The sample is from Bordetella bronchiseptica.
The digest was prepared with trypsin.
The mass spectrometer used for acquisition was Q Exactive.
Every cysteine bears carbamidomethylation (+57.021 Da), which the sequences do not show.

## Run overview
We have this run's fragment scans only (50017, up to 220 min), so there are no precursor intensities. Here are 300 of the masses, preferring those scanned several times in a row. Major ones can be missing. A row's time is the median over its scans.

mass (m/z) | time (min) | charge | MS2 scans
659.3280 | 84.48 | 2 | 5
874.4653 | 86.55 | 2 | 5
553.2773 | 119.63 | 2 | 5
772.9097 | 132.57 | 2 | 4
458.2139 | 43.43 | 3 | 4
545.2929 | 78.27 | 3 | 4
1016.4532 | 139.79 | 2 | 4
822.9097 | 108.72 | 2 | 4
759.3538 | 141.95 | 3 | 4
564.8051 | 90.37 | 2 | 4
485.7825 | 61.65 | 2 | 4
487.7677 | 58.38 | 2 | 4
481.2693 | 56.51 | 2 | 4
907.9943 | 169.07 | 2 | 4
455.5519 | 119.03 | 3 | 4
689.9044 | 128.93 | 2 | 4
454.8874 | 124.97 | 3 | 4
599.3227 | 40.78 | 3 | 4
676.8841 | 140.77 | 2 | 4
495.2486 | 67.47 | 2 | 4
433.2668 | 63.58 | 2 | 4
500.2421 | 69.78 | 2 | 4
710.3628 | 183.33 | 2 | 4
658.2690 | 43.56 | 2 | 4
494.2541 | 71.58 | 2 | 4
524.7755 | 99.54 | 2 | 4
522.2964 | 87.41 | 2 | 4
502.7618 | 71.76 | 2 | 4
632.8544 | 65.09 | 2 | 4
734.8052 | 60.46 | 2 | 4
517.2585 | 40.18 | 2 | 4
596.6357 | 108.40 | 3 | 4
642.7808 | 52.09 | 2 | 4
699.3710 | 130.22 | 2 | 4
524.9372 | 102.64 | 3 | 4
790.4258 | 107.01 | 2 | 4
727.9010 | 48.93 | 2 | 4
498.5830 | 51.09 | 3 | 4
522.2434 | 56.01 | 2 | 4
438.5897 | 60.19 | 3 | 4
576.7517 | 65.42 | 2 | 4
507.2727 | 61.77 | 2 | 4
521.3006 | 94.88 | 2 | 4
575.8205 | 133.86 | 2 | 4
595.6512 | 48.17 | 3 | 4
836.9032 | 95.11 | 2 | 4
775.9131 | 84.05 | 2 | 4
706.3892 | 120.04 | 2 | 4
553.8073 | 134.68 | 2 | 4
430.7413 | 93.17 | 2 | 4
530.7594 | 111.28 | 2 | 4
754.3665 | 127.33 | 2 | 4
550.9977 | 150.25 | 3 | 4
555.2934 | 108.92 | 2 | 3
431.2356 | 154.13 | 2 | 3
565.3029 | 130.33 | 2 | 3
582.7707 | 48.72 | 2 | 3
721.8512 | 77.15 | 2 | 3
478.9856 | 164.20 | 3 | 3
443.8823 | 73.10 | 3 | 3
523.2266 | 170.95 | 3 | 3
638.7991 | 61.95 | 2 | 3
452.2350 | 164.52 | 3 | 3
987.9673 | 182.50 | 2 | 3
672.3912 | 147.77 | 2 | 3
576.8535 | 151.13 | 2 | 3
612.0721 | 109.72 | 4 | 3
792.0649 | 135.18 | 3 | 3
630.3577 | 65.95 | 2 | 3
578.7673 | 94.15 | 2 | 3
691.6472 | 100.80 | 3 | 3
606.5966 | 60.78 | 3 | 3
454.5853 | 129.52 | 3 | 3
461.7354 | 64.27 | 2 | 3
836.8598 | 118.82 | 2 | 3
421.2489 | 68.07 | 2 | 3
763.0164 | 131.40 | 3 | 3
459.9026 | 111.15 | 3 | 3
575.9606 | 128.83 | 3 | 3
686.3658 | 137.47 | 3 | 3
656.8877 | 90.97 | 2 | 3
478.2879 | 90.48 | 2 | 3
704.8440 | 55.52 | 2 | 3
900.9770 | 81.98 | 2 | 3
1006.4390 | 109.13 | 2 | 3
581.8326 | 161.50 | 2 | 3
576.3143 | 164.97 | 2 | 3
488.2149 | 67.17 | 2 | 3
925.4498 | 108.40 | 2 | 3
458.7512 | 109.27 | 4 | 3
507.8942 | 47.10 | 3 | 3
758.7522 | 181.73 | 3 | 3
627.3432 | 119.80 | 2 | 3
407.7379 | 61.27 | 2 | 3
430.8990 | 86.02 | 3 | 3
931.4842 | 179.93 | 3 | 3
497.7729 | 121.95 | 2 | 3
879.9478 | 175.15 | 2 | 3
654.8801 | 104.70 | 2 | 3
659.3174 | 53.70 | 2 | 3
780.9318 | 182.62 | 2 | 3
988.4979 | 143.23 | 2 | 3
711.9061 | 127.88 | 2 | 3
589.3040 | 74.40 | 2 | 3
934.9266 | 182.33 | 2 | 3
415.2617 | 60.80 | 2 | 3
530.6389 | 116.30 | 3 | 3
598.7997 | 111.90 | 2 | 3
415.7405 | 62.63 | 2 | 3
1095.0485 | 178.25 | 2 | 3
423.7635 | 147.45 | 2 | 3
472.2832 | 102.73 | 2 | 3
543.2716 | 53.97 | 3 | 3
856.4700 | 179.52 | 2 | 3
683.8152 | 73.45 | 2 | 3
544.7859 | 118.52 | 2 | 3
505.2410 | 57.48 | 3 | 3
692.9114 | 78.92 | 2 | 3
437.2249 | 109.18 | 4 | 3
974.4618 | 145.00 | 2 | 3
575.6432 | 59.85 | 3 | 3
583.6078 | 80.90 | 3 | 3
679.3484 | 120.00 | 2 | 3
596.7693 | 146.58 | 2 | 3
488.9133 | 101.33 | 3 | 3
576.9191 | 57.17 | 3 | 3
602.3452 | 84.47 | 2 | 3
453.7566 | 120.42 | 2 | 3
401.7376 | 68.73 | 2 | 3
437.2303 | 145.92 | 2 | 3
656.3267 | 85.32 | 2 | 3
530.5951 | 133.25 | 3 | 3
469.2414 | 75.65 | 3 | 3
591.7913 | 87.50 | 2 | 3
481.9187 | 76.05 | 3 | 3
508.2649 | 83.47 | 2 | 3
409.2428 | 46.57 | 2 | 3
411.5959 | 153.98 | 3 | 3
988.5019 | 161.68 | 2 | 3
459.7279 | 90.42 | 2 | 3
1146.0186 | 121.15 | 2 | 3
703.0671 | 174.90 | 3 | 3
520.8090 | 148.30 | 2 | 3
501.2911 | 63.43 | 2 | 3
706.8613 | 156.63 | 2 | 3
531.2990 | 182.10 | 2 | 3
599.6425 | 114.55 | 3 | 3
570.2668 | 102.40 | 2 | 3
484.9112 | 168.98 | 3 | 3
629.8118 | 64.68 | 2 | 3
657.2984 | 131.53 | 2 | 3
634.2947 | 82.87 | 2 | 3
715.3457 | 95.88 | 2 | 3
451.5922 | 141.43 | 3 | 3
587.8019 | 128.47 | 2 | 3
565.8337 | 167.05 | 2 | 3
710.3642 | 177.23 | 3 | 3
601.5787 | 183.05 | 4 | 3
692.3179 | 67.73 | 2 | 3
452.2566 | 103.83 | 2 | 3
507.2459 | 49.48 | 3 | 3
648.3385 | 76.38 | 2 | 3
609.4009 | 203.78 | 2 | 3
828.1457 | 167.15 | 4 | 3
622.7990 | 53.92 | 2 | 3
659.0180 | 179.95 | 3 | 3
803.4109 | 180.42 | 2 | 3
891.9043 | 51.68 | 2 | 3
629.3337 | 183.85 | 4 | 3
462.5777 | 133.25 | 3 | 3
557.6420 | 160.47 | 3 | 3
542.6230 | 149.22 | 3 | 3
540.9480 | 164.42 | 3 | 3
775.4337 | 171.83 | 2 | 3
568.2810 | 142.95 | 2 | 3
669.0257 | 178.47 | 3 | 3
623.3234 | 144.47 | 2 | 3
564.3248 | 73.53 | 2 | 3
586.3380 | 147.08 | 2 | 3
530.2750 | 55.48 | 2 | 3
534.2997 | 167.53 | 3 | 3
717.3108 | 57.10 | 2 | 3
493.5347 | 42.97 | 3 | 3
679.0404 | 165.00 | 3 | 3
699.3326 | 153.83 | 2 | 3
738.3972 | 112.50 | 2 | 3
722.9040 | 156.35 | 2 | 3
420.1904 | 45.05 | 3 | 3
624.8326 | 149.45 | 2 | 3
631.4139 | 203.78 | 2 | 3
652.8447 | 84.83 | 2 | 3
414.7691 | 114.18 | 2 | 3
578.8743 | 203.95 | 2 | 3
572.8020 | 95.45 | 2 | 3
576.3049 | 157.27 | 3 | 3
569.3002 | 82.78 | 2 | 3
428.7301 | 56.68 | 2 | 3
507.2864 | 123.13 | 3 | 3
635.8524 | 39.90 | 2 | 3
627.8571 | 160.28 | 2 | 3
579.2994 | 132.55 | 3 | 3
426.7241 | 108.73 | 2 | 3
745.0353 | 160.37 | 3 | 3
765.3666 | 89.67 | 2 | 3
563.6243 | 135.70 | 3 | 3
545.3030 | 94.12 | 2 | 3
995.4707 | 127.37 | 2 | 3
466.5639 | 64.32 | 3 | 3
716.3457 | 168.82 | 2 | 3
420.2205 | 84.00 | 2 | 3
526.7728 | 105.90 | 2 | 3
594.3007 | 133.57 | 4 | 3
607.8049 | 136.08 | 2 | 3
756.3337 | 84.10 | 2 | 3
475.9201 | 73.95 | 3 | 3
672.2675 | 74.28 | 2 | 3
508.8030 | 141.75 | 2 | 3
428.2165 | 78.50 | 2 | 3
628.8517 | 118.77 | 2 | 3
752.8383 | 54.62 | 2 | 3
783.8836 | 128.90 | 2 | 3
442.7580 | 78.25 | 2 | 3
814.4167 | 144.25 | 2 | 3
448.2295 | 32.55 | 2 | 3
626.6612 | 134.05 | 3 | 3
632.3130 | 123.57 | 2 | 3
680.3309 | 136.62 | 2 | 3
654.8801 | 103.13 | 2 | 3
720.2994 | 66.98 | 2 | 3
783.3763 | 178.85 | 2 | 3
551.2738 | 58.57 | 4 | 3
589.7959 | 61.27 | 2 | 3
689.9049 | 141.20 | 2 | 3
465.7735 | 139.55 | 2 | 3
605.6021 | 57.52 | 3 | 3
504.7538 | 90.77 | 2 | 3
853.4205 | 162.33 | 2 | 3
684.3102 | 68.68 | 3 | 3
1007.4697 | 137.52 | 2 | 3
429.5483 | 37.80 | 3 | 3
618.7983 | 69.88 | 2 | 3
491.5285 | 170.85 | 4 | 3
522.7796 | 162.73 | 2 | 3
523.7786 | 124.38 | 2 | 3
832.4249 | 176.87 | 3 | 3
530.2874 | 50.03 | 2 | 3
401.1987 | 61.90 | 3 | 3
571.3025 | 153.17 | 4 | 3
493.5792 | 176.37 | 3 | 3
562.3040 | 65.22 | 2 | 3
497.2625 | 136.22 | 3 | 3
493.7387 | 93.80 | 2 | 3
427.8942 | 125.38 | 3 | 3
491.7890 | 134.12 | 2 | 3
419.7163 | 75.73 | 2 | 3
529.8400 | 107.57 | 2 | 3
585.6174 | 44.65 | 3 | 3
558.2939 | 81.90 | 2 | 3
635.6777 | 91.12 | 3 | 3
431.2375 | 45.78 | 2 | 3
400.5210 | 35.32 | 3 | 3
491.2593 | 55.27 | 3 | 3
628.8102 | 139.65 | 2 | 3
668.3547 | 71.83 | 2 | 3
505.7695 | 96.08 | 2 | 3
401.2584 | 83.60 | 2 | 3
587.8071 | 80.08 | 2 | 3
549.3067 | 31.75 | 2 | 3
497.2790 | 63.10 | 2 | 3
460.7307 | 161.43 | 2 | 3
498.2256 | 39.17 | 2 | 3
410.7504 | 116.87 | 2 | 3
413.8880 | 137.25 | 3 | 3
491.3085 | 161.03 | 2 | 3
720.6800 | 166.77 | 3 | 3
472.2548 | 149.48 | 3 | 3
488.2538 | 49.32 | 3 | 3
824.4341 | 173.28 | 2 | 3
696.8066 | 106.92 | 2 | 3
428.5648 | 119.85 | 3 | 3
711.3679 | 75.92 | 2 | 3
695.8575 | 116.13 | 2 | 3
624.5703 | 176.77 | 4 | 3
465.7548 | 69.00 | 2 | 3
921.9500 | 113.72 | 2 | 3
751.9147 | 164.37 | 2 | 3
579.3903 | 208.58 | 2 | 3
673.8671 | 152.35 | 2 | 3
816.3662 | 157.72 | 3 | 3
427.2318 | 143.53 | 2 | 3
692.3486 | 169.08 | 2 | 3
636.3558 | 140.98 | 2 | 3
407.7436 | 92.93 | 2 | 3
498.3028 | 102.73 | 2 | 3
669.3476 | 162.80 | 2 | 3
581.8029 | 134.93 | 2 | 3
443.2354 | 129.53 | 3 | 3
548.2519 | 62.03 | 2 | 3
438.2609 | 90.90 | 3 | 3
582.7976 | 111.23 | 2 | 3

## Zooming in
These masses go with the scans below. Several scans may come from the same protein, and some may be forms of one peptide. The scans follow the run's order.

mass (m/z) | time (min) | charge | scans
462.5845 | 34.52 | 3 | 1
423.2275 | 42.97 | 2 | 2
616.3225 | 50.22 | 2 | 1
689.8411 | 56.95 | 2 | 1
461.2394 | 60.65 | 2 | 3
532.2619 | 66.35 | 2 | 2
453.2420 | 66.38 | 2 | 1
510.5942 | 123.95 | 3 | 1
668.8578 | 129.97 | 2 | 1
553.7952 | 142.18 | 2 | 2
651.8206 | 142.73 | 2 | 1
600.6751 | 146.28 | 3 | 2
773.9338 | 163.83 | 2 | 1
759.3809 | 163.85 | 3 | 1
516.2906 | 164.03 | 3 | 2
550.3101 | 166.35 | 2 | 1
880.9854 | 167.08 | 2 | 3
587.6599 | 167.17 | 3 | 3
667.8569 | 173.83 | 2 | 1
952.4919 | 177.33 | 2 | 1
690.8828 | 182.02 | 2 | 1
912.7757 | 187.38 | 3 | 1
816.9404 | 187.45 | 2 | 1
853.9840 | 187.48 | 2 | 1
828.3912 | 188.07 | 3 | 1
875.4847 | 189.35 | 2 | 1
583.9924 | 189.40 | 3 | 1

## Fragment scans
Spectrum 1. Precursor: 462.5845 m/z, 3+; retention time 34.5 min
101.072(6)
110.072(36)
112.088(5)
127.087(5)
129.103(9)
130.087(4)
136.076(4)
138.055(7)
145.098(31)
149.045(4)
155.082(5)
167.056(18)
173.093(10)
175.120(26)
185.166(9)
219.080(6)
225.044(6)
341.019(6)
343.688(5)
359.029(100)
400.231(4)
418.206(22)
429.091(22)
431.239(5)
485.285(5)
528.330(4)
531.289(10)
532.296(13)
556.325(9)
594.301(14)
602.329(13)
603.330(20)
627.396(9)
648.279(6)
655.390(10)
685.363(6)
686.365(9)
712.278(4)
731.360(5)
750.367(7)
Peak annotations: 110.072 [H immonium], 175.120 [y1], 594.301 [y5], 655.390 [b7], 556.325 [b6], 627.396 [a7], 431.239 [y4], 731.360 [y6], 112.088 [R-17 immonium], 485.285 [b5], 136.076 [Y immonium], 528.330 [a6]
Matches:
  RGATVAVHYNAAR | 99%
Protein: NAD(P)H binding domain of trans-2-enoyl-CoA reductase (L490_2504, A0ABR4REE2)

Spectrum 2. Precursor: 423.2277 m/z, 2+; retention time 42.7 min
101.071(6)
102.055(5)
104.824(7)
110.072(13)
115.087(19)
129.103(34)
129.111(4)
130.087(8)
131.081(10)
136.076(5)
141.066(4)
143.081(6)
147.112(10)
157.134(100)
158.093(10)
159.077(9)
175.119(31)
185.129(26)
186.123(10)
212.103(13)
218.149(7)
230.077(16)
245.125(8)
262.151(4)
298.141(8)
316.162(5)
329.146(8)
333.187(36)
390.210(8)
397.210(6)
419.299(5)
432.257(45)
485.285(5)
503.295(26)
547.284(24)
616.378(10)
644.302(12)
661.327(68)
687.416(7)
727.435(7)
Peak annotations: 157.134 [a2], 661.327 [y6], 432.257 [y4], 333.187 [y3], 175.119 [y1], 185.129 [b2], 547.284 [y5], 230.077 [int(ND)], 644.302 [y6-17], 131.081 [int(AS-28)], 158.093 [y1-17], 159.077 [int(AS)], 245.125 [y2-17], 329.146 [int(NDV)], 316.162 [y3-17], 262.151 [y2], 141.066 [int(AS-18)]
Matches:
  ALNDVASR | 99%
Protein: Malate dehydrogenase (mdh, Q7WD94)

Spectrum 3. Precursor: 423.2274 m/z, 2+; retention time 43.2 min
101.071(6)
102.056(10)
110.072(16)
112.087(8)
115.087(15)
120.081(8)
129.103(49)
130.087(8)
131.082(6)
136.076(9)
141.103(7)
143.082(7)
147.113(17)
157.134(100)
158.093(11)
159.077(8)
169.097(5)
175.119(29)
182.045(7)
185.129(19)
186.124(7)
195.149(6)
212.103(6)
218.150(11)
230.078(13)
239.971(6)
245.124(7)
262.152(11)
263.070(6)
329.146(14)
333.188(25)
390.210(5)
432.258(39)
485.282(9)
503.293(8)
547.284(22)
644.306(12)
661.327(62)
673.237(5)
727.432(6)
Same precursor as scan 2. Recurring here: scan 2's b2, y1, y2, y3, y4, y5 and y6.
Peak annotations: 157.134 [a2], 661.327 [y6], 432.258 [y4], 175.119 [y1], 333.188 [y3], 547.284 [y5], 185.129 [b2], 329.146 [int(NDV)], 230.078 [int(ND)], 644.306 [y6-17], 262.152 [y2], 158.093 [y1-17], 159.077 [int(AS)], 112.087 [R-17 immonium], 245.124 [y2-17], 131.082 [int(AS-28)]
Matches:
  ALNDVASR | 99%
Protein: Malate dehydrogenase (mdh, Q7WD94)

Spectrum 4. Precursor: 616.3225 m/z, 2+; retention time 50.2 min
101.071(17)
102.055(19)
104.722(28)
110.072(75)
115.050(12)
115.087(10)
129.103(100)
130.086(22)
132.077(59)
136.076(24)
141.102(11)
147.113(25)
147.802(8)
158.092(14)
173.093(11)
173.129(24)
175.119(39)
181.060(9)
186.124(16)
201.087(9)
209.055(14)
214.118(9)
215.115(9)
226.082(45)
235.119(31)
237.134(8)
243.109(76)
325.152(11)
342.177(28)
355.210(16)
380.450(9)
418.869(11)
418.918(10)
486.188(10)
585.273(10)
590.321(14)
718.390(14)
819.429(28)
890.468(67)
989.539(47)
Peak annotations: 243.109 [b2], 890.468 [y9], 989.539 [y10], 226.082 [b2-17], 175.119 [y1], 342.177 [b3], 819.429 [y8], 101.071 [Q immonium], 158.092 [y1-17], 718.390 [y7], 590.321 [y6], 325.152 [b3-17], 215.115 [a2]
Matches:
  NQVATQSSLAGR | 99%
Protein: NAD(P)H binding domain of trans-2-enoyl-CoA reductase (L490_2504, A0ABR4REE2)

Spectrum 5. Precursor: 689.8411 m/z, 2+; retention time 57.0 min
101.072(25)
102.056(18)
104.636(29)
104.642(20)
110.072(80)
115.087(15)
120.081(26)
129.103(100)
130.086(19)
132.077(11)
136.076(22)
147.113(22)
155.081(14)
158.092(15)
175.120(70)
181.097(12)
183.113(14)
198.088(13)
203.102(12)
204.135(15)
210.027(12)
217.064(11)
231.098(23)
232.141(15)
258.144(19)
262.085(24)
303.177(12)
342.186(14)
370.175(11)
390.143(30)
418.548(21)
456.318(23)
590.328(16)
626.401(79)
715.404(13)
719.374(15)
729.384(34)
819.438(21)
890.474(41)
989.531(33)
Compared with scan 4, the neutral mass is about 147.04 Da heavier. Shared peaks include that scan's y1, y6, y8, y9 and y10. Moved by the same mass: that scan's b2 to 390.143 (b3 here).
Peak annotations: 175.120 [y1], 890.474 [y9], 989.531 [y10], 390.143 [b3], 101.072 [Q immonium], 262.085 [b2], 819.438 [y8], 590.328 [y6], 232.141 [y2], 158.092 [y1-17], 198.088 [b2-64], 303.177 [y3]
Matches:
  M[Oxidation]NQVATQSSLAGR | 99%
Protein: NAD(P)H binding domain of trans-2-enoyl-CoA reductase (L490_2504, A0ABR4REE2)

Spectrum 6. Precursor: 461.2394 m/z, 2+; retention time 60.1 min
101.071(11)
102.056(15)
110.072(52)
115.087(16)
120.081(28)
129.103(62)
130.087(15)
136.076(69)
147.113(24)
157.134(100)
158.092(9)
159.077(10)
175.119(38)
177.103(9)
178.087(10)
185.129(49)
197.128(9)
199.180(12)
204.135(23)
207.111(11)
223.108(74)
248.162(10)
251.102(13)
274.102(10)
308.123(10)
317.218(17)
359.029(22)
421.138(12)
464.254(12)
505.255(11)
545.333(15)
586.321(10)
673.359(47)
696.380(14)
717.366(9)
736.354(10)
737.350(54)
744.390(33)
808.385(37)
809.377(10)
Peak annotations: 157.134 [a2], 129.103 [y1-18], 737.350 [y7], 185.129 [b2], 808.385 [y8], 744.390 [y8-64], 147.113 [y1], 204.135 [y2], 317.218 [y3], 102.056 [E immonium], 130.087 [y1-17], 464.254 [y4], 421.138 [int(SGEM[Oxidation])], 274.102 [int(SGE)], 586.321 [y6-64]
Matches:
  IASGEM[Oxidation]LGK | 99%
Protein: Malate dehydrogenase (mdh, Q7WD94)

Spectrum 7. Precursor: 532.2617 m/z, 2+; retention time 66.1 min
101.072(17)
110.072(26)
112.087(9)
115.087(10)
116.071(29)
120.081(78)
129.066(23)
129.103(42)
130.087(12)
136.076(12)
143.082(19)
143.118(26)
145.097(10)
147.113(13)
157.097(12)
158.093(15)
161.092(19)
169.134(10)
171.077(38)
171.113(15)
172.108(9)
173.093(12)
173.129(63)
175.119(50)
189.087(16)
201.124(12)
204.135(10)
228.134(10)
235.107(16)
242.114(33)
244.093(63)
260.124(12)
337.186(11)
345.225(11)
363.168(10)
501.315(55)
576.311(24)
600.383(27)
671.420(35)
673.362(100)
Peak annotations: 673.362 [y6], 120.081 [F immonium], 244.093 [b3], 175.119 [y1], 576.311 [y5], 129.066 [b2], 101.072 [a2], 158.093 [y1-17], 337.186 [y6^2], 112.087 [R-17 immonium]
Matches:
  AGDFPSQSVR | 99%
Protein: Tripartite tricarboxylate transporter family receptor (L490_0974, A0ABR4RC92)

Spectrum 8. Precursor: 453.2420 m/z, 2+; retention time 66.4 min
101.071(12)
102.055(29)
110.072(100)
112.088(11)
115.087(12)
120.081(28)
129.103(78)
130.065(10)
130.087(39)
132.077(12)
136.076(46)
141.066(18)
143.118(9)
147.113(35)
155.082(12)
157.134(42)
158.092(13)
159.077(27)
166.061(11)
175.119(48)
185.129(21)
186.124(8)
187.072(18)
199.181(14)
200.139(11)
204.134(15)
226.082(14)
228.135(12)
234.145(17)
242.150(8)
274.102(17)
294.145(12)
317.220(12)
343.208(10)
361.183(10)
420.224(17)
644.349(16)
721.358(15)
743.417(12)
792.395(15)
Relative to scan 6, this peptide measures about 15.99 Da lighter. Recurring here: that scan's b2, y1, y2 and y3. Moved by the same mass: scan 6's y7 to 721.358, y8 to 792.395.
Peak annotations: 129.103 [y1-18], 157.134 [a2], 130.087 [y1-17], 147.113 [y1], 102.055 [E immonium], 185.129 [b2], 274.102 [int(SGE)], 792.395 [y8], 204.134 [y2], 721.358 [y7], 317.220 [y3], 361.183 [y7^2], 186.124 [y2-18]
Matches:
  IASGEMLGK | 99%
Protein: Malate dehydrogenase (mdh, Q7WD94)

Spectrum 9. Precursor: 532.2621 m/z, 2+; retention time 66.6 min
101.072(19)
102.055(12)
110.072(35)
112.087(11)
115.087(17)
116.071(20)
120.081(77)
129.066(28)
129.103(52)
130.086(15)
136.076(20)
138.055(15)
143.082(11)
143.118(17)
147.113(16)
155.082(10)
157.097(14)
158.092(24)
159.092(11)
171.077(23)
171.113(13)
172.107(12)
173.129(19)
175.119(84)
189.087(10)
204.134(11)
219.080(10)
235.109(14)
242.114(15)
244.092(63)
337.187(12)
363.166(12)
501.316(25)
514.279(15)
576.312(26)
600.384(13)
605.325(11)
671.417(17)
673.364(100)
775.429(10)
Same precursor as scan 7. Shared peaks include scan 7's b2, b3, y1, y5, y6 and y6^2.
Peak annotations: 673.364 [y6], 175.119 [y1], 120.081 [F immonium], 244.092 [b3], 129.066 [b2], 576.312 [y5], 158.092 [y1-17], 101.072 [a2], 337.187 [y6^2], 112.087 [R-17 immonium]
Matches:
  AGDFPSQSVR | 99%
Protein: Tripartite tricarboxylate transporter family receptor (L490_0974, A0ABR4RC92)

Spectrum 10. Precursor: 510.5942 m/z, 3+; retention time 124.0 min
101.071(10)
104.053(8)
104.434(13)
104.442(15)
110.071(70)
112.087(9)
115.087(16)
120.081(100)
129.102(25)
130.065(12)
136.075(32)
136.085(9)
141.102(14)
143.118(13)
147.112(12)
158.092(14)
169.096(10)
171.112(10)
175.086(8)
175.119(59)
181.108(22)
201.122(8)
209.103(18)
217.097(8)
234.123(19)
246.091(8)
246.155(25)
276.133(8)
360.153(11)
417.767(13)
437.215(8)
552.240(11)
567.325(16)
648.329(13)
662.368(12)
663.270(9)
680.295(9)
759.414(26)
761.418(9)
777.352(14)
Peak annotations: 120.081 [F immonium], 175.119 [y1], 567.325 [b5], 158.092 [y1-17], 777.352 [y6], 552.240 [y4], 101.071 [Q immonium], 112.087 [R-17 immonium], 663.270 [y5-17], 680.295 [y5], 437.215 [y3]
Matches:
  ARLPEVSPQDFDR | 98%
Protein: NAD(P)H binding domain of trans-2-enoyl-CoA reductase (L490_2504, A0ABR4REE2)

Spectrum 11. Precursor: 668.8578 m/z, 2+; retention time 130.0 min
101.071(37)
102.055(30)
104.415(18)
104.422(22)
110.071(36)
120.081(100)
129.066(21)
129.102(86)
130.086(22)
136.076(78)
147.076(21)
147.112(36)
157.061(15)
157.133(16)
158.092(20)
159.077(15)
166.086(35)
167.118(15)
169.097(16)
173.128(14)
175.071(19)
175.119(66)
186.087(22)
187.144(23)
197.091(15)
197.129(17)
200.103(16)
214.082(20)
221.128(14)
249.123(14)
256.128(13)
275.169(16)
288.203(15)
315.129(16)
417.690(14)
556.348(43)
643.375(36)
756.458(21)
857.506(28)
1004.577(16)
Peak annotations: 120.081 [F immonium], 129.102 [y1-18], 556.348 [y5], 101.071 [Q immonium], 147.112 [y1], 643.375 [y6], 857.506 [y8], 130.086 [y1-17], 147.076 [a2], 756.458 [y7], 214.082 [b3-18], 175.071 [b2], 1004.577 [y9], 275.169 [y2], 315.129 [b4-18], 157.061 [b2-18], 256.128 [int(SPA)]
Matches:
  SSGTFTISPALQK | 99%
Protein: Tripartite tricarboxylate transporter family receptor (L490_0974, A0ABR4RC92)

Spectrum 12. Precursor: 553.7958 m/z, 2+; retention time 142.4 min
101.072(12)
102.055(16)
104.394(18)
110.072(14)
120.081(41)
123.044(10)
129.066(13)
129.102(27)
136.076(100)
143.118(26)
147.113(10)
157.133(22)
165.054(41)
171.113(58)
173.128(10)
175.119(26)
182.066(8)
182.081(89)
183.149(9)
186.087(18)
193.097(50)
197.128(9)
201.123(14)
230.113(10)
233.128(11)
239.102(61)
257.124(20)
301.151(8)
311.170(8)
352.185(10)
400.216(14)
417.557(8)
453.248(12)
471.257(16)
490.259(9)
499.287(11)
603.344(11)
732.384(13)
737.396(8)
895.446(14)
Peak annotations: 136.076 [Y immonium], 182.081 [y1], 239.102 [y2], 171.113 [b2], 143.118 [a2], 257.124 [int(AGQ)], 186.087 [int(GQ)], 201.123 [int(VT)], 129.066 [int(GA)], 101.072 [Q immonium], 499.287 [b6], 352.185 [y3], 230.113 [int(TGA)], 173.128 [int(VT-28)], 737.396 [b9-18], 301.151 [int(TGAA)]
Matches:
  VAVTGAAGQIGY | 85%
Protein: Malate dehydrogenase (mdh, Q7WD94)

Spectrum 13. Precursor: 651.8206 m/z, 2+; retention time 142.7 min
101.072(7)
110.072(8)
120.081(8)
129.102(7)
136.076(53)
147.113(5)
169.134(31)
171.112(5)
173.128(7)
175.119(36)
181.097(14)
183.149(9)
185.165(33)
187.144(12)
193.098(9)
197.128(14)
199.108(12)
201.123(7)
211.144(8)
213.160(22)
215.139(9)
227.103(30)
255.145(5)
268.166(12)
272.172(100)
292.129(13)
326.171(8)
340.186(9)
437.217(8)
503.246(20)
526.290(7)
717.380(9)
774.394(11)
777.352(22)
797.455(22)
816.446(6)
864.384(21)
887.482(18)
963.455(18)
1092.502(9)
Compared with scan 10, the neutral mass is about 227.13 Da lighter. The peaks in common include scan 10's y1, y3 and y6. Moved by the same mass: that scan's b5 to 340.186 (b3 here).
Peak annotations: 175.119 [y1], 777.352 [y6], 864.384 [y7], 963.455 [y8], 1092.502 [y9], 183.149 [a2], 340.186 [b3], 326.171 [int(PEV)], 211.144 [b2], 437.217 [y3], 120.081 [F immonium], 101.072 [Q immonium], 526.290 [b5]
Matches:
  LPEVSPQDFDR | 99%
Protein: NAD(P)H binding domain of trans-2-enoyl-CoA reductase (L490_2504, A0ABR4REE2)

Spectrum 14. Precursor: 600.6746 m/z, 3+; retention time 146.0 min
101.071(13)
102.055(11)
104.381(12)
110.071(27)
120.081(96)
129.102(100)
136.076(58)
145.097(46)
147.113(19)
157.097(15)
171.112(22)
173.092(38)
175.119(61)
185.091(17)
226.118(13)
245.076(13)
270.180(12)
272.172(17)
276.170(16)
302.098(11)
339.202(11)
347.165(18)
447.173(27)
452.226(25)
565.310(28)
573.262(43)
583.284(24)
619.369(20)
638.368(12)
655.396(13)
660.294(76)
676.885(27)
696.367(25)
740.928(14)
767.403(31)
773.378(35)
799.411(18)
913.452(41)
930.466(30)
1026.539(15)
Peak annotations: 120.081 [F immonium], 175.119 [y1], 145.097 [a2], 173.092 [b2], 676.885 [y13^2], 619.369 [y12^2], 272.172 [y2], 740.928 [y14^2], 655.396 [y6], 270.180 [int(LVG)], 638.368 [y6-17], 302.098 [int(DAD)]
Matches:
  TAFKDADVALLVGARPR | 90%
Protein: Malate dehydrogenase (mdh, Q7WD94)
Likely co-fragmented peptide: SNLHIYANIISPEGDR/3 at m/z 600.31, with 347.165 [y3], 452.226 [b4], 565.310 [b5], 573.262 [y5], 660.294 [y6], 773.378 [y7], 799.411 [b7], 913.452 [b8], 1026.539 [b9]

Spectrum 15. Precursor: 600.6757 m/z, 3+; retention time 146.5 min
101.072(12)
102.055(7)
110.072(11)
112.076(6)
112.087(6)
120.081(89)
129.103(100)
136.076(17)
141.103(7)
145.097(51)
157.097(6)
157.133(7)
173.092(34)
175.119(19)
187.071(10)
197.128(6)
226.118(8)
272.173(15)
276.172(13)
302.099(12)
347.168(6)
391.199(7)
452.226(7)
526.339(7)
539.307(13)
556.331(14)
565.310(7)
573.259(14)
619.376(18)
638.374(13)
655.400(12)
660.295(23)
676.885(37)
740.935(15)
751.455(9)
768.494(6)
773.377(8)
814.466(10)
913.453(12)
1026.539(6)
Same precursor as scan 14. The peaks in common include scan 14's b2, y1, y2, y6, y12^2, y13^2 and y14^2.
Peak annotations: 129.103 [int(VG-28)], 120.081 [F immonium], 145.097 [a2], 676.885 [y13^2], 173.092 [b2], 175.119 [y1], 619.376 [y12^2], 272.173 [y2], 740.935 [y14^2], 556.331 [y5], 539.307 [y5-17], 638.374 [y6-17], 276.172 [int(FK)], 302.099 [int(DAD)], 655.400 [y6], 814.466 [y15^2], 187.071 [int(DA)], 751.455 [y7-17], 526.339 [y10^2], 391.199 [int(FKD)], 157.097 [int(VG)], 112.087 [R-17 immonium]
Matches:
  TAFKDADVALLVGARPR | 99%
Protein: Malate dehydrogenase (mdh, Q7WD94)

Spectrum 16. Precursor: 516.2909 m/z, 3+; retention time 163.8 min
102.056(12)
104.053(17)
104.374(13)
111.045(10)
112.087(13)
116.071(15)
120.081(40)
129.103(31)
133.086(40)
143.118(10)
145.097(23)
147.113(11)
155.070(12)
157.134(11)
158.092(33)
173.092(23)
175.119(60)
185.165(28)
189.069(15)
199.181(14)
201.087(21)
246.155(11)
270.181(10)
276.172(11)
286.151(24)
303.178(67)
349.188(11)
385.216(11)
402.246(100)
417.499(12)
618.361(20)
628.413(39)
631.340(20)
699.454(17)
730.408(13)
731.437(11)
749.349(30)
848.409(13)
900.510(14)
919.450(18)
Compared with scan 14, this peptide measures about 253.15 Da lighter. Shared peaks include that scan's b2 and y1. Moved by the same mass: that scan's y6 to 402.246 (y4 here).
Peak annotations: 402.246 [y4], 303.178 [y3], 175.119 [y1], 120.081 [F immonium], 628.413 [y6], 158.092 [y1-17], 749.349 [b7], 286.151 [y3-17], 145.097 [a2], 173.092 [b2], 919.450 [b9], 699.454 [y7], 112.087 [R-17 immonium], 848.409 [b8], 385.216 [y4-17], 246.155 [y2], 276.172 [int(FK)], 270.181 [int(LVG)]
Matches:
  TAFKDADVALLVGAR | 99%
Protein: Malate dehydrogenase (mdh, Q7WD94)

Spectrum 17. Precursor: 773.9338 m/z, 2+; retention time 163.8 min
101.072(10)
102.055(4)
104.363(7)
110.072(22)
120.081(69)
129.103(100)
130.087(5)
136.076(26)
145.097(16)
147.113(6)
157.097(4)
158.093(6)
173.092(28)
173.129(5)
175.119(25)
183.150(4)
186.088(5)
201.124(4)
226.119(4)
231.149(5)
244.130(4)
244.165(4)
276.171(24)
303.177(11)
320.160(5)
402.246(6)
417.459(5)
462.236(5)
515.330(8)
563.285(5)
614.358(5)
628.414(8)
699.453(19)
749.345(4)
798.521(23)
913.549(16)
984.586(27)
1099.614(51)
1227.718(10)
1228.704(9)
The same neutral mass as scan 16, at another charge and at about the same time. The peaks in common include that scan's b2, b7, y1, y3, y4, y6 and y7.
Peak annotations: 129.103 [int(VG-28)], 120.081 [F immonium], 1099.614 [y11], 173.092 [b2], 984.586 [y10], 175.119 [y1], 276.171 [int(FK)], 798.521 [y8], 699.453 [y7], 913.549 [y9], 145.097 [a2], 303.177 [y3], 1227.718 [y12], 515.330 [y5], 628.414 [y6], 158.093 [y1-17], 402.246 [y4], 614.358 [y12^2], 563.285 [b5], 320.160 [b3], 462.236 [int(AFKD)], 244.130 [int(KD)], 749.345 [b7], 157.097 [int(VG)]
Matches:
  TAFKDADVALLVGAR | 99%
Protein: Malate dehydrogenase (mdh, Q7WD94)

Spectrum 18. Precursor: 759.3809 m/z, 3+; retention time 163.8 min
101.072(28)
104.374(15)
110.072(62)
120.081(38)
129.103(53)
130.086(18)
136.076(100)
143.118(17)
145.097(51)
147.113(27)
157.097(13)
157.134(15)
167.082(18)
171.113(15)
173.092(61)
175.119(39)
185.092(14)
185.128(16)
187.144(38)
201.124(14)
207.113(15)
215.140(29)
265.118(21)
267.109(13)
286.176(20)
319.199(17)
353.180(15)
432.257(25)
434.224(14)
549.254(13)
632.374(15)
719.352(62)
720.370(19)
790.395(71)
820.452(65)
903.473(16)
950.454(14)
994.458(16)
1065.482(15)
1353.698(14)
Peak annotations: 136.076 [Y immonium], 820.452 [y8], 110.072 [H immonium], 173.092 [b2], 145.097 [a2], 175.119 [y1], 120.081 [F immonium], 187.144 [int(TI-28)], 215.140 [int(TI)], 432.257 [y4], 286.176 [b3], 143.118 [int(LG-28)], 185.128 [int(AL)], 171.113 [int(LG)], 157.134 [int(AL-28)], 632.374 [y6], 201.124 [int(SL)], 1353.698 [y13], 267.109 [int(HE)]
Matches:
  TALYAHEHGFDTITSSLGISR | 90%
Protein: Epoxyqueuosine reductase QueH (queH, A0ABR4RD90)

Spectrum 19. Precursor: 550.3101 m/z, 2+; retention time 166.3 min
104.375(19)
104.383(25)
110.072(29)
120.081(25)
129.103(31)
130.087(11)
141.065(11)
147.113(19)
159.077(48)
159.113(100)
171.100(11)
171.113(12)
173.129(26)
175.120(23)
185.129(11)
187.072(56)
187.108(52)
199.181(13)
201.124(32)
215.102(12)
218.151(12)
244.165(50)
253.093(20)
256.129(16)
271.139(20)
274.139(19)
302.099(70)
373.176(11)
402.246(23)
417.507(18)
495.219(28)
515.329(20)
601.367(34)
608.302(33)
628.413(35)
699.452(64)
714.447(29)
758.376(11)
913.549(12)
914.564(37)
Relative to scan 16, the neutral mass is about 447.25 Da lighter. Shared peaks include scan 16's y1, y4, y6 and y7. Moved by the same mass: that scan's b7 to 302.099 (b3 here).
Peak annotations: 302.099 [b3], 699.452 [y7], 187.072 [b2], 159.077 [a2], 628.413 [y6], 175.120 [y1], 402.246 [y4], 515.329 [y5], 913.549 [y9]
Matches:
  DADVALLVGAR | 99%
Protein: Malate dehydrogenase (mdh, Q7WD94)

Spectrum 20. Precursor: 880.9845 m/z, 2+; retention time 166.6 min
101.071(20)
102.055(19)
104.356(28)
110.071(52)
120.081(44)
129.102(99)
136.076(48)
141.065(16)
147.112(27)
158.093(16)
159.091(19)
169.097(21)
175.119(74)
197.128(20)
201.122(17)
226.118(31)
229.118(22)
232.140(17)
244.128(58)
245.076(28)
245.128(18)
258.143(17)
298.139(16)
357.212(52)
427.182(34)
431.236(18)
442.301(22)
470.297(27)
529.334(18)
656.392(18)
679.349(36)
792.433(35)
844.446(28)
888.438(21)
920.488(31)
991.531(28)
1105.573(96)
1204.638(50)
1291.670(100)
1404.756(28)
Peak annotations: 1291.670 [y12], 1105.573 [y10], 175.119 [y1], 244.128 [b2], 357.212 [b3], 1204.638 [y11], 120.081 [F immonium], 679.349 [y6], 792.433 [y7], 920.488 [y8], 226.118 [b2-18], 1404.756 [y13], 991.531 [y9], 470.297 [b4], 229.118 [int(DL)], 442.301 [a4], 101.071 [Q immonium], 431.236 [y4], 656.392 [b6], 201.122 [int(LS)], 232.140 [y2], 158.093 [y1-17]
Matches:
  KDLLSVNAQIFTAQGR | 99%
Protein: Malate dehydrogenase (mdh, Q7WD94)

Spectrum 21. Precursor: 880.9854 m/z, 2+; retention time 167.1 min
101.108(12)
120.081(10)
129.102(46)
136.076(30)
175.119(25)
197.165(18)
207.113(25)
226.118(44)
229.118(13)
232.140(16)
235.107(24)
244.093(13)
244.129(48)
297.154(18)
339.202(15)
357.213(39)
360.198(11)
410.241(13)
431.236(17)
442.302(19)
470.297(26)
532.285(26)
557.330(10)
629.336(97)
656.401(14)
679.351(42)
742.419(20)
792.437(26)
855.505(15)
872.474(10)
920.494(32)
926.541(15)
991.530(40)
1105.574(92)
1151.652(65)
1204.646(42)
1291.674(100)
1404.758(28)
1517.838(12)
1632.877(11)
Same precursor as scan 20. Recurring here: that scan's y6, y7, y8, y9, y10, y11, y12 and y13.
Peak annotations: 1291.674 [y12], 1105.574 [y10], 244.129 [b2], 226.118 [b2-18], 679.351 [y6], 1204.646 [y11], 991.530 [y9], 357.213 [b3], 920.494 [y8], 1404.758 [y13], 470.297 [b4], 532.285 [y5], 792.437 [y7], 175.119 [y1], 442.302 [a4], 431.236 [y4], 232.140 [y2], 339.202 [b3-18], 656.401 [b6], 229.118 [int(DL)], 1517.838 [y14], 101.108 [a1], 360.198 [y3], 1632.877 [y15], 120.081 [F immonium], 557.330 [b5], 872.474 [p-17^2]
Matches:
  KDLLSVNAQIFTAQGR | 99%
Protein: Malate dehydrogenase (mdh, Q7WD94)
Likely co-fragmented peptide: AYAGDMPQALIPGQATR/2 at m/z 880.44, with 235.107 [b2], 629.336 [y6], 742.419 [y7], 855.505 [y8], 926.541 [y9], 1151.652 [y11]

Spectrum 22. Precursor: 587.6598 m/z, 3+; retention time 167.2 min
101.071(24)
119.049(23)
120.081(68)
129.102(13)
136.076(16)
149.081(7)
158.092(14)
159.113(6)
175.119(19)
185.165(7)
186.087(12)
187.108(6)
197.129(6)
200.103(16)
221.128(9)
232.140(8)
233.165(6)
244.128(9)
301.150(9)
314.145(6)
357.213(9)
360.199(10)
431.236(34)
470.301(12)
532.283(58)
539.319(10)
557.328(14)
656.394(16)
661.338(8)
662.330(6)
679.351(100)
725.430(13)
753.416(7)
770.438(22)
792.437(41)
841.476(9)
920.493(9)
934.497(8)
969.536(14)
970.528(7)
The same neutral mass as scan 21, in a different charge state and at about the same time. The peaks in common include scan 21's y1, y2, y3, y4, y5, y6, y7 and y8.
Peak annotations: 679.351 [y6], 120.081 [F immonium], 532.283 [y5], 792.437 [y7], 431.236 [y4], 101.071 [Q immonium], 770.438 [b7], 175.119 [y1], 200.103 [int(AQ)], 656.394 [b6], 557.328 [b5], 158.092 [y1-17], 969.536 [b9], 186.087 [int(NA)], 470.301 [b4], 360.199 [y3], 539.319 [b5-18], 244.128 [b2], 301.150 [int(SVN)], 841.476 [b8], 920.493 [y8], 357.213 [b3], 232.140 [y2], 661.338 [y6-18], 753.416 [b7-17], 159.113 [int(SV-28)], 662.330 [y6-17], 187.108 [int(SV)], 314.145 [int(NAQ)]
Matches:
  KDLLSVNAQIFTAQGR | 99%
Protein: Malate dehydrogenase (mdh, Q7WD94)

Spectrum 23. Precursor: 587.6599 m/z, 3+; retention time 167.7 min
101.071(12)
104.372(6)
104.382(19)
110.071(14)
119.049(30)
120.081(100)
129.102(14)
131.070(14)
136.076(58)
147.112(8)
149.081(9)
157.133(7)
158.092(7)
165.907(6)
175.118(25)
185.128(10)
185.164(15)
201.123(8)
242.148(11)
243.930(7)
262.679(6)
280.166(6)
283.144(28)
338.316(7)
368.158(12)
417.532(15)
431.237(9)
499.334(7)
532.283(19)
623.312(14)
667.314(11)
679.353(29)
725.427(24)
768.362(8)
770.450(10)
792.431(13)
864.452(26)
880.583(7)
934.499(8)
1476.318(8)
The same precursor as scan 22. Shared peaks include that scan's b7, y1, y4, y5, y6 and y7.
Peak annotations: 120.081 [F immonium], 679.353 [y6], 175.118 [y1], 532.283 [y5], 792.431 [y7], 101.071 [Q immonium], 770.450 [b7], 431.237 [y4], 158.092 [y1-17]
Matches:
  KDLLSVNAQIFTAQGR | 90%
Protein: Malate dehydrogenase (mdh, Q7WD94)

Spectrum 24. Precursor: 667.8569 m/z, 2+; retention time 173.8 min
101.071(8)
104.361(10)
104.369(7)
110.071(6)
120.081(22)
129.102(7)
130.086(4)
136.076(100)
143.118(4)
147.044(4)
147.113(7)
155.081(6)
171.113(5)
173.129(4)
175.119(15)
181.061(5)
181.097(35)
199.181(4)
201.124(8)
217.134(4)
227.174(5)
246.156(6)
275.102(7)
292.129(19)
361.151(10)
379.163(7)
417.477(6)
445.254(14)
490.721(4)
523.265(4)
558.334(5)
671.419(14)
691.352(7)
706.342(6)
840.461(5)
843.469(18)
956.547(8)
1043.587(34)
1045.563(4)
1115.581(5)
Peak annotations: 136.076 [Y immonium], 1043.587 [y10], 292.129 [b2], 843.469 [y8], 175.119 [y1], 671.419 [y6], 445.254 [y4], 361.151 [b3-18], 101.071 [Q immonium], 201.124 [int(SL)], 956.547 [y9], 275.102 [b2-17], 379.163 [b3], 246.156 [y2], 171.113 [int(LG)], 227.174 [int(LI)], 558.334 [y5], 173.129 [int(SL-28)], 143.118 [int(LG-28)], 199.181 [int(LI-28)]
Matches:
  YQSLGDLIAQAR | 99%
Protein: Tripartite tricarboxylate transporter family receptor (L490_0974, A0ABR4RC92)

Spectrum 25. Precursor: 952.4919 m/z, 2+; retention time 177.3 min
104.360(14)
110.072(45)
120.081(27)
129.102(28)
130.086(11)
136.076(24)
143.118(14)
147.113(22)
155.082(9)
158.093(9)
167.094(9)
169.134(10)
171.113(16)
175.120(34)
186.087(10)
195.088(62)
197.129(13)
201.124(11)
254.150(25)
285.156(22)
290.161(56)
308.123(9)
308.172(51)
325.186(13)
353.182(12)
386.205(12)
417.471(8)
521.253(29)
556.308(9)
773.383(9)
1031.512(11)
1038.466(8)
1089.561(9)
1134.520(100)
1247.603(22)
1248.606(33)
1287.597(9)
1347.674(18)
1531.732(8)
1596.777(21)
Peak annotations: 1134.520 [y11], 175.120 [y1], 1248.606 [y12 iso1], 521.253 [y4], 254.150 [b3-18], 285.156 [int(VNA)], 1247.603 [y12], 171.113 [b2], 143.118 [a2], 386.205 [int(TVNA)], 158.093 [y1-17], 556.308 [b6], 1531.732 [y15]
Matches:
  GITVNAVLPGATATDMNTR isolated at M+2 | 90%
Protein: NAD(P)H binding domain of trans-2-enoyl-CoA reductase (L490_2504, A0ABR4REE2)

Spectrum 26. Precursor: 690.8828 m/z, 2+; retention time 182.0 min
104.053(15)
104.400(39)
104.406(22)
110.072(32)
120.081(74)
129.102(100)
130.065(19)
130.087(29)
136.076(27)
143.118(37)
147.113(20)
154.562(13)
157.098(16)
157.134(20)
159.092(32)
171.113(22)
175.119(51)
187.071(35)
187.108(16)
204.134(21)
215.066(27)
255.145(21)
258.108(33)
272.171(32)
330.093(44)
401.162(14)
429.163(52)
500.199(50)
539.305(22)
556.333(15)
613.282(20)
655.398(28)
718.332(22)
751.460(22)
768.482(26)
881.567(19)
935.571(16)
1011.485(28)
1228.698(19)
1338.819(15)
Relative to scan 14, this peptide measures about 419.25 Da lighter. The peaks in common include that scan's y1, y2 and y6.
Peak annotations: 129.102 [int(VG-28)], 429.163 [b4], 175.119 [y1], 500.199 [b5], 330.093 [b3], 143.118 [int(VA-28)], 187.071 [a2], 272.171 [y2], 655.398 [y6], 215.066 [b2], 768.482 [y7], 539.305 [y5-17], 751.460 [y7-17], 171.113 [int(VA)], 255.145 [y2-17], 613.282 [b6], 881.567 [y8], 935.571 [y9-17], 157.098 [int(VG)], 556.333 [y5]
Matches:
  [Formyl]-DADVALLVGARPR | 90%
Protein: Malate dehydrogenase (mdh, Q7WD94)

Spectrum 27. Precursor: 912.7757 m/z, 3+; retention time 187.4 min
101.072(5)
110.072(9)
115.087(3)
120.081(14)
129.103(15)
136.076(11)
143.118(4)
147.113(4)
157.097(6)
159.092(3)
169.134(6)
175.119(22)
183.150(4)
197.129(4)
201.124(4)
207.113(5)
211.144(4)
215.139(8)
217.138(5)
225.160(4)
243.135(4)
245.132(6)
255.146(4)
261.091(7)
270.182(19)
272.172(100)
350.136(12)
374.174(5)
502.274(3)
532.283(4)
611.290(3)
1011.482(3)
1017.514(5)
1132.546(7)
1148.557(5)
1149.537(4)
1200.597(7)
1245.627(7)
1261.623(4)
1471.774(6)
Peak annotations: 272.172 [y2], 175.119 [y1], 270.182 [b3], 129.103 [a2], 120.081 [F immonium], 110.072 [H immonium], 215.139 [int(EL-28)], 261.091 [int(ME)], 1471.774 [y13], 157.097 [b2], 245.132 [int(IM)], 217.138 [int(IM-28)], 1148.557 [y10], 374.174 [int(IME)], 211.144 [int(PL)], 243.135 [int(EL)], 255.146 [y2-17], 201.124 [int(VT)], 1261.623 [y11], 183.150 [int(PL-28)], 611.290 [y5], 1011.482 [y9]
Matches:
  GVIMELEDCAFPLLHEVTAHSDPR | 90%
Protein: Malate dehydrogenase (mdh, Q7WD94)

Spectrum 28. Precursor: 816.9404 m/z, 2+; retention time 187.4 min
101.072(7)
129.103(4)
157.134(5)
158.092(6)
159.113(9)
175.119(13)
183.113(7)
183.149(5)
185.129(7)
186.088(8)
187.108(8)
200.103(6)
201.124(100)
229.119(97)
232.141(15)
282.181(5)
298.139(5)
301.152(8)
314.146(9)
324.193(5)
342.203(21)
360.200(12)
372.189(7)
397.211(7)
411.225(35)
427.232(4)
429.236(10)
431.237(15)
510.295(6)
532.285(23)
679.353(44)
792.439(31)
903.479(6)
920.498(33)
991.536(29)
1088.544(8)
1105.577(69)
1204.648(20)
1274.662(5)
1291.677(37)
Relative to scan 20, the neutral mass is about 128.09 Da lighter. Recurring here: scan 20's y4, y6, y7, y8, y9, y10, y11 and y12. Shifted by that mass: scan 20's b3 to 229.119 (b2 here), b4 to 342.203 (b3 here).
Peak annotations: 201.124 [a2], 229.119 [b2], 1105.577 [y10], 679.353 [y6], 1291.677 [y12], 411.225 [b4-18], 920.498 [y8], 792.439 [y7], 991.536 [y9], 532.285 [y5], 342.203 [b3], 1204.648 [y11], 232.141 [y2], 431.237 [y4], 175.119 [y1], 360.200 [y3], 429.236 [b4], 314.146 [int(NAQ)], 159.113 [int(SV-28)], 1088.544 [y10-17], 301.152 [int(SVN)], 187.108 [int(SV)], 186.088 [int(NA)], 101.072 [Q immonium], 372.189 [int(SVNA)], 903.479 [y8-17], 200.103 [int(AQ)], 510.295 [b5-18], 158.092 [y1-17], 324.193 [b3-18], 1274.662 [y12-17], 427.232 [int(NAQI)]
Matches:
  DLLSVNAQIFTAQGR | 99%
Protein: Malate dehydrogenase (mdh, Q7WD94)

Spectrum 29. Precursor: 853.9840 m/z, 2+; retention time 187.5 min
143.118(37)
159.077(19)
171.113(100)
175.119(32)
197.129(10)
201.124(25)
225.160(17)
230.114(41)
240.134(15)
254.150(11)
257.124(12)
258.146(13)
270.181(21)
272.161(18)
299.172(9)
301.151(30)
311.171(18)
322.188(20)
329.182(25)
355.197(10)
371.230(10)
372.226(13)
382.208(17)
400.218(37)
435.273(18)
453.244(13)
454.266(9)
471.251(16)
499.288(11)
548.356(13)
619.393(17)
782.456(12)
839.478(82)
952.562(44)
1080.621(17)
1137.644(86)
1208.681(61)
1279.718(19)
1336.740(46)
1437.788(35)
Compared with scan 12, this peptide measures about 600.38 Da heavier. The peaks in common include that scan's b2 and b6. Moved by the same mass: that scan's y1 to 782.456 (y6 here), y2 to 839.478 (y7 here), y3 to 952.562 (y8 here).
Peak annotations: 171.113 [b2], 1137.644 [y10], 839.478 [y7], 1208.681 [y11], 1336.740 [y13], 952.562 [y8], 230.114 [int(TGA)], 143.118 [a2], 1437.788 [y14], 175.119 [y1], 301.151 [int(TGAA)], 201.124 [int(VT)], 329.182 [int(AVTG)], 270.181 [b3], 322.188 [y2], 159.077 [int(TG)], 1279.718 [y12], 435.273 [y3], 272.161 [int(AVT)], 1080.621 [y9], 619.393 [y5], 240.134 [int(VTG-18)], 548.356 [y4], 258.146 [int(VTG)], 782.456 [y6], 257.124 [int(AGQ)], 254.150 [int(AVT-18)], 499.288 [b6], 371.230 [b4], 299.172 [int(GQI)]
Matches:
  VAVTGAAGQIGYALLFR | 99%
Protein: Malate dehydrogenase (mdh, Q7WD94)

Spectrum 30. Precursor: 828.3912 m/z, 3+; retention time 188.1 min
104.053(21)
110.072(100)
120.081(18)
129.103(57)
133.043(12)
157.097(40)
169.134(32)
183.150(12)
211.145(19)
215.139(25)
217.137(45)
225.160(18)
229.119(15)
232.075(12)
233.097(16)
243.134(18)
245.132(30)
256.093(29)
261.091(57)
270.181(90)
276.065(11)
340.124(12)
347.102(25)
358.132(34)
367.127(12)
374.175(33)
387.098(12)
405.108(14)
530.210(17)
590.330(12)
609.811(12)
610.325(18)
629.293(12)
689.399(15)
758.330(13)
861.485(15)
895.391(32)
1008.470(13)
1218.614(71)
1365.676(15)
Relative to scan 27, the neutral mass is about 253.15 Da lighter. Recurring here: scan 27's b2 and b3. Moved by the same mass: scan 27's y5 to 358.132 (y3 here), y9 to 758.330 (y7 here), y10 to 895.391 (y8 here), y11 to 1008.470 (y9 here), y13 to 1218.614 (y11 here).
Peak annotations: 110.072 [H immonium], 270.181 [b3], 1218.614 [y11], 129.103 [a2], 261.091 [int(ME)], 217.137 [int(IM-28)], 157.097 [b2], 358.132 [y3], 374.175 [int(IME)], 895.391 [y8], 245.132 [int(IM)], 215.139 [int(EL-28)], 347.102 [int(DCA)], 104.053 [M immonium], 211.145 [int(PL)], 243.134 [int(EL)], 120.081 [F immonium], 530.210 [y5], 233.097 [int(ME-28)], 229.119 [int(EV)], 689.399 [int(PLLHEV)], 1365.676 [y12], 405.108 [int(EDC)], 758.330 [y7], 1008.470 [y9], 232.075 [int(CA)], 387.098 [int(EDC-18)], 609.811 [y11^2], 133.043 [C(cam) immonium], 183.150 [int(PL-28)], 629.293 [y6], 590.330 [int(PLLHE)], 340.124 [y3-18], 276.065 [int(DC)]
Matches:
  GVIMELEDCAFPLLHEVTAHSD | 90%
Protein: Malate dehydrogenase (mdh, Q7WD94)

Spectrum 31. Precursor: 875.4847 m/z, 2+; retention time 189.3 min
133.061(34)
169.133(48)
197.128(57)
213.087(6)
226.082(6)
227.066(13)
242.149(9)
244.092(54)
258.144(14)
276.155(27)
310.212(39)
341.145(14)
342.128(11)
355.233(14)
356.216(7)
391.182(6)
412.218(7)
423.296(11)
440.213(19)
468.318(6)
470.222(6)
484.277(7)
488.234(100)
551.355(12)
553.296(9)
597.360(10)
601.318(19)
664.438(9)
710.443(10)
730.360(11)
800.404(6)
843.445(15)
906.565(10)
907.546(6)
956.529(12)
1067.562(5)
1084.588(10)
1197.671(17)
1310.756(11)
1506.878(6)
Peak annotations: 488.234 [y4], 197.128 [int(PV)], 244.092 [b2], 169.133 [int(PV-28)], 310.212 [int(PVI)], 276.155 [y2], 601.318 [y5], 440.213 [b4], 1197.671 [y10], 843.445 [y7], 355.233 [int(ILQ)], 258.144 [y2-18], 341.145 [b3], 227.066 [b2-17], 956.529 [y8], 551.355 [int(PVILQ)], 1310.756 [y11], 342.128 [int(PDE)], 423.296 [int(PVIL)], 730.360 [y6], 1084.588 [y9], 242.149 [int(LQ)], 664.438 [int(PVILQL)], 553.296 [b5], 484.277 [int(QLLE)], 412.218 [a4], 356.216 [int(LLE)], 468.318 [int(ILQL)], 470.222 [y4-18], 1506.878 [y13], 391.182 [y3], 213.087 [int(PD)], 226.082 [b2-18], 1067.562 [y9-17]
Matches:
  DQPVILQLLEIPDEK | 99%
Protein: Malate dehydrogenase (mdh, Q7WD94)

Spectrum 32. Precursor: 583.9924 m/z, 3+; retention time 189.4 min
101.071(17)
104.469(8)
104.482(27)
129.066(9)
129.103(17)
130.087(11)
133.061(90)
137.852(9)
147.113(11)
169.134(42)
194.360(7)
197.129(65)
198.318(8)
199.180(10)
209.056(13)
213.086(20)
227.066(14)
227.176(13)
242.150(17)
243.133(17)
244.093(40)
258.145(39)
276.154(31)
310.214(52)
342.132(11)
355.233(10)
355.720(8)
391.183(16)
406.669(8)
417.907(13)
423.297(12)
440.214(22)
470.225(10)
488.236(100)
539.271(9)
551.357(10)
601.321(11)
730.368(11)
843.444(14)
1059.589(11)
Same neutral mass as scan 31, at another charge and at about the same time. Shared peaks include that scan's b2, b4, y2, y3, y4, y5, y6 and y7.
Peak annotations: 488.236 [y4], 310.214 [int(PVI)], 244.093 [b2], 258.145 [y2-18], 276.154 [y2], 440.214 [b4], 129.103 [y1-18], 101.071 [Q immonium], 391.183 [y3], 227.066 [b2-17], 843.444 [y7], 423.297 [int(PVIL)], 601.321 [y5], 130.087 [y1-17], 147.113 [y1], 730.368 [y6], 342.132 [int(PDE)], 470.225 [y4-18], 551.357 [int(PVILQ)], 355.233 [int(ILQ)]
Matches:
  DQPVILQLLEIPDEK | 99%
Protein: Malate dehydrogenase (mdh, Q7WD94)

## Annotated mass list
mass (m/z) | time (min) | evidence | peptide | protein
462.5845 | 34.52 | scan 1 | RGATVAVHYNAAR | NAD(P)H binding domain of trans-2-enoyl-CoA reductase (A0ABR4REE2)
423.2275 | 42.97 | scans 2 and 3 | ALNDVASR | mdh
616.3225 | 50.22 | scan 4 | NQVATQSSLAGR | NAD(P)H binding domain of trans-2-enoyl-CoA reductase (A0ABR4REE2)
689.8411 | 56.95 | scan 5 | M[Oxidation]NQVATQSSLAGR | NAD(P)H binding domain of trans-2-enoyl-CoA reductase (A0ABR4REE2)
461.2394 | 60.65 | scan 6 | IASGEM[Oxidation]LGK | mdh
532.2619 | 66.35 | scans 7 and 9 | AGDFPSQSVR | Tripartite tricarboxylate transporter family receptor (A0ABR4RC92)
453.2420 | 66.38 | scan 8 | IASGEMLGK | mdh
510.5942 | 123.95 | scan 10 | ARLPEVSPQDFDR | NAD(P)H binding domain of trans-2-enoyl-CoA reductase (A0ABR4REE2)
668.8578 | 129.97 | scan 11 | SSGTFTISPALQK | Tripartite tricarboxylate transporter family receptor (A0ABR4RC92)
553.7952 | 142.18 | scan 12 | VAVTGAAGQIGY | mdh
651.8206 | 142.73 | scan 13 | LPEVSPQDFDR | NAD(P)H binding domain of trans-2-enoyl-CoA reductase (A0ABR4REE2)
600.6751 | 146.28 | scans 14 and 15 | TAFKDADVALLVGARPR | mdh
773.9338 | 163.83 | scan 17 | TAFKDADVALLVGAR | mdh
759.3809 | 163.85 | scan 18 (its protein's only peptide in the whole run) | TALYAHEHGFDTITSSLGISR | queH (rests on one peptide)
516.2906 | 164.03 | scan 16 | TAFKDADVALLVGAR | mdh
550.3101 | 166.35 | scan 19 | DADVALLVGAR | mdh
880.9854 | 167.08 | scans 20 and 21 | KDLLSVNAQIFTAQGR | mdh
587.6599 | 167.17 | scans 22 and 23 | KDLLSVNAQIFTAQGR | mdh
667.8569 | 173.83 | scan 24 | YQSLGDLIAQAR | Tripartite tricarboxylate transporter family receptor (A0ABR4RC92)
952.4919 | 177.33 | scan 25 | GITVNAVLPGATATDMNTR isolated at M+2 | NAD(P)H binding domain of trans-2-enoyl-CoA reductase (A0ABR4REE2)
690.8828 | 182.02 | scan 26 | [Formyl]-DADVALLVGARPR | mdh
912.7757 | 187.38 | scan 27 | GVIMELEDCAFPLLHEVTAHSDPR | mdh
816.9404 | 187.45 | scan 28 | DLLSVNAQIFTAQGR | mdh
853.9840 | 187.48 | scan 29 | VAVTGAAGQIGYALLFR | mdh
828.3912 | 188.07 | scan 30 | GVIMELEDCAFPLLHEVTAHSD | mdh
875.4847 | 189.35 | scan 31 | DQPVILQLLEIPDEK | mdh
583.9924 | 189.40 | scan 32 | DQPVILQLLEIPDEK | mdh

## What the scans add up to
- Scans 1, 4, 5, 10, 13 and 25: 6 peptides of NAD(P)H binding domain of trans-2-enoyl-CoA reductase (L490_2504, A0ABR4REE2). These scans cover residues 1-13, 35-47, 110-122 and 188-206 of its 259 residues.
- Scans 2, 3, 6, 8, 12, 14, 15, 16, 17, 19, 20, 21, 22, 23, 26, 27, 28, 29, 30, 31 and 32: 13 peptides of Malate dehydrogenase (mdh, Q7WD94). These scans cover residues 8-48, 55-95 and 102-125 of its 329 residues.
- Scans 7, 9, 11 and 24: 3 peptides of Tripartite tricarboxylate transporter family receptor (L490_0974, A0ABR4RC92). These scans cover residues 25-34, 95-107 and 137-148 of its 325 residues.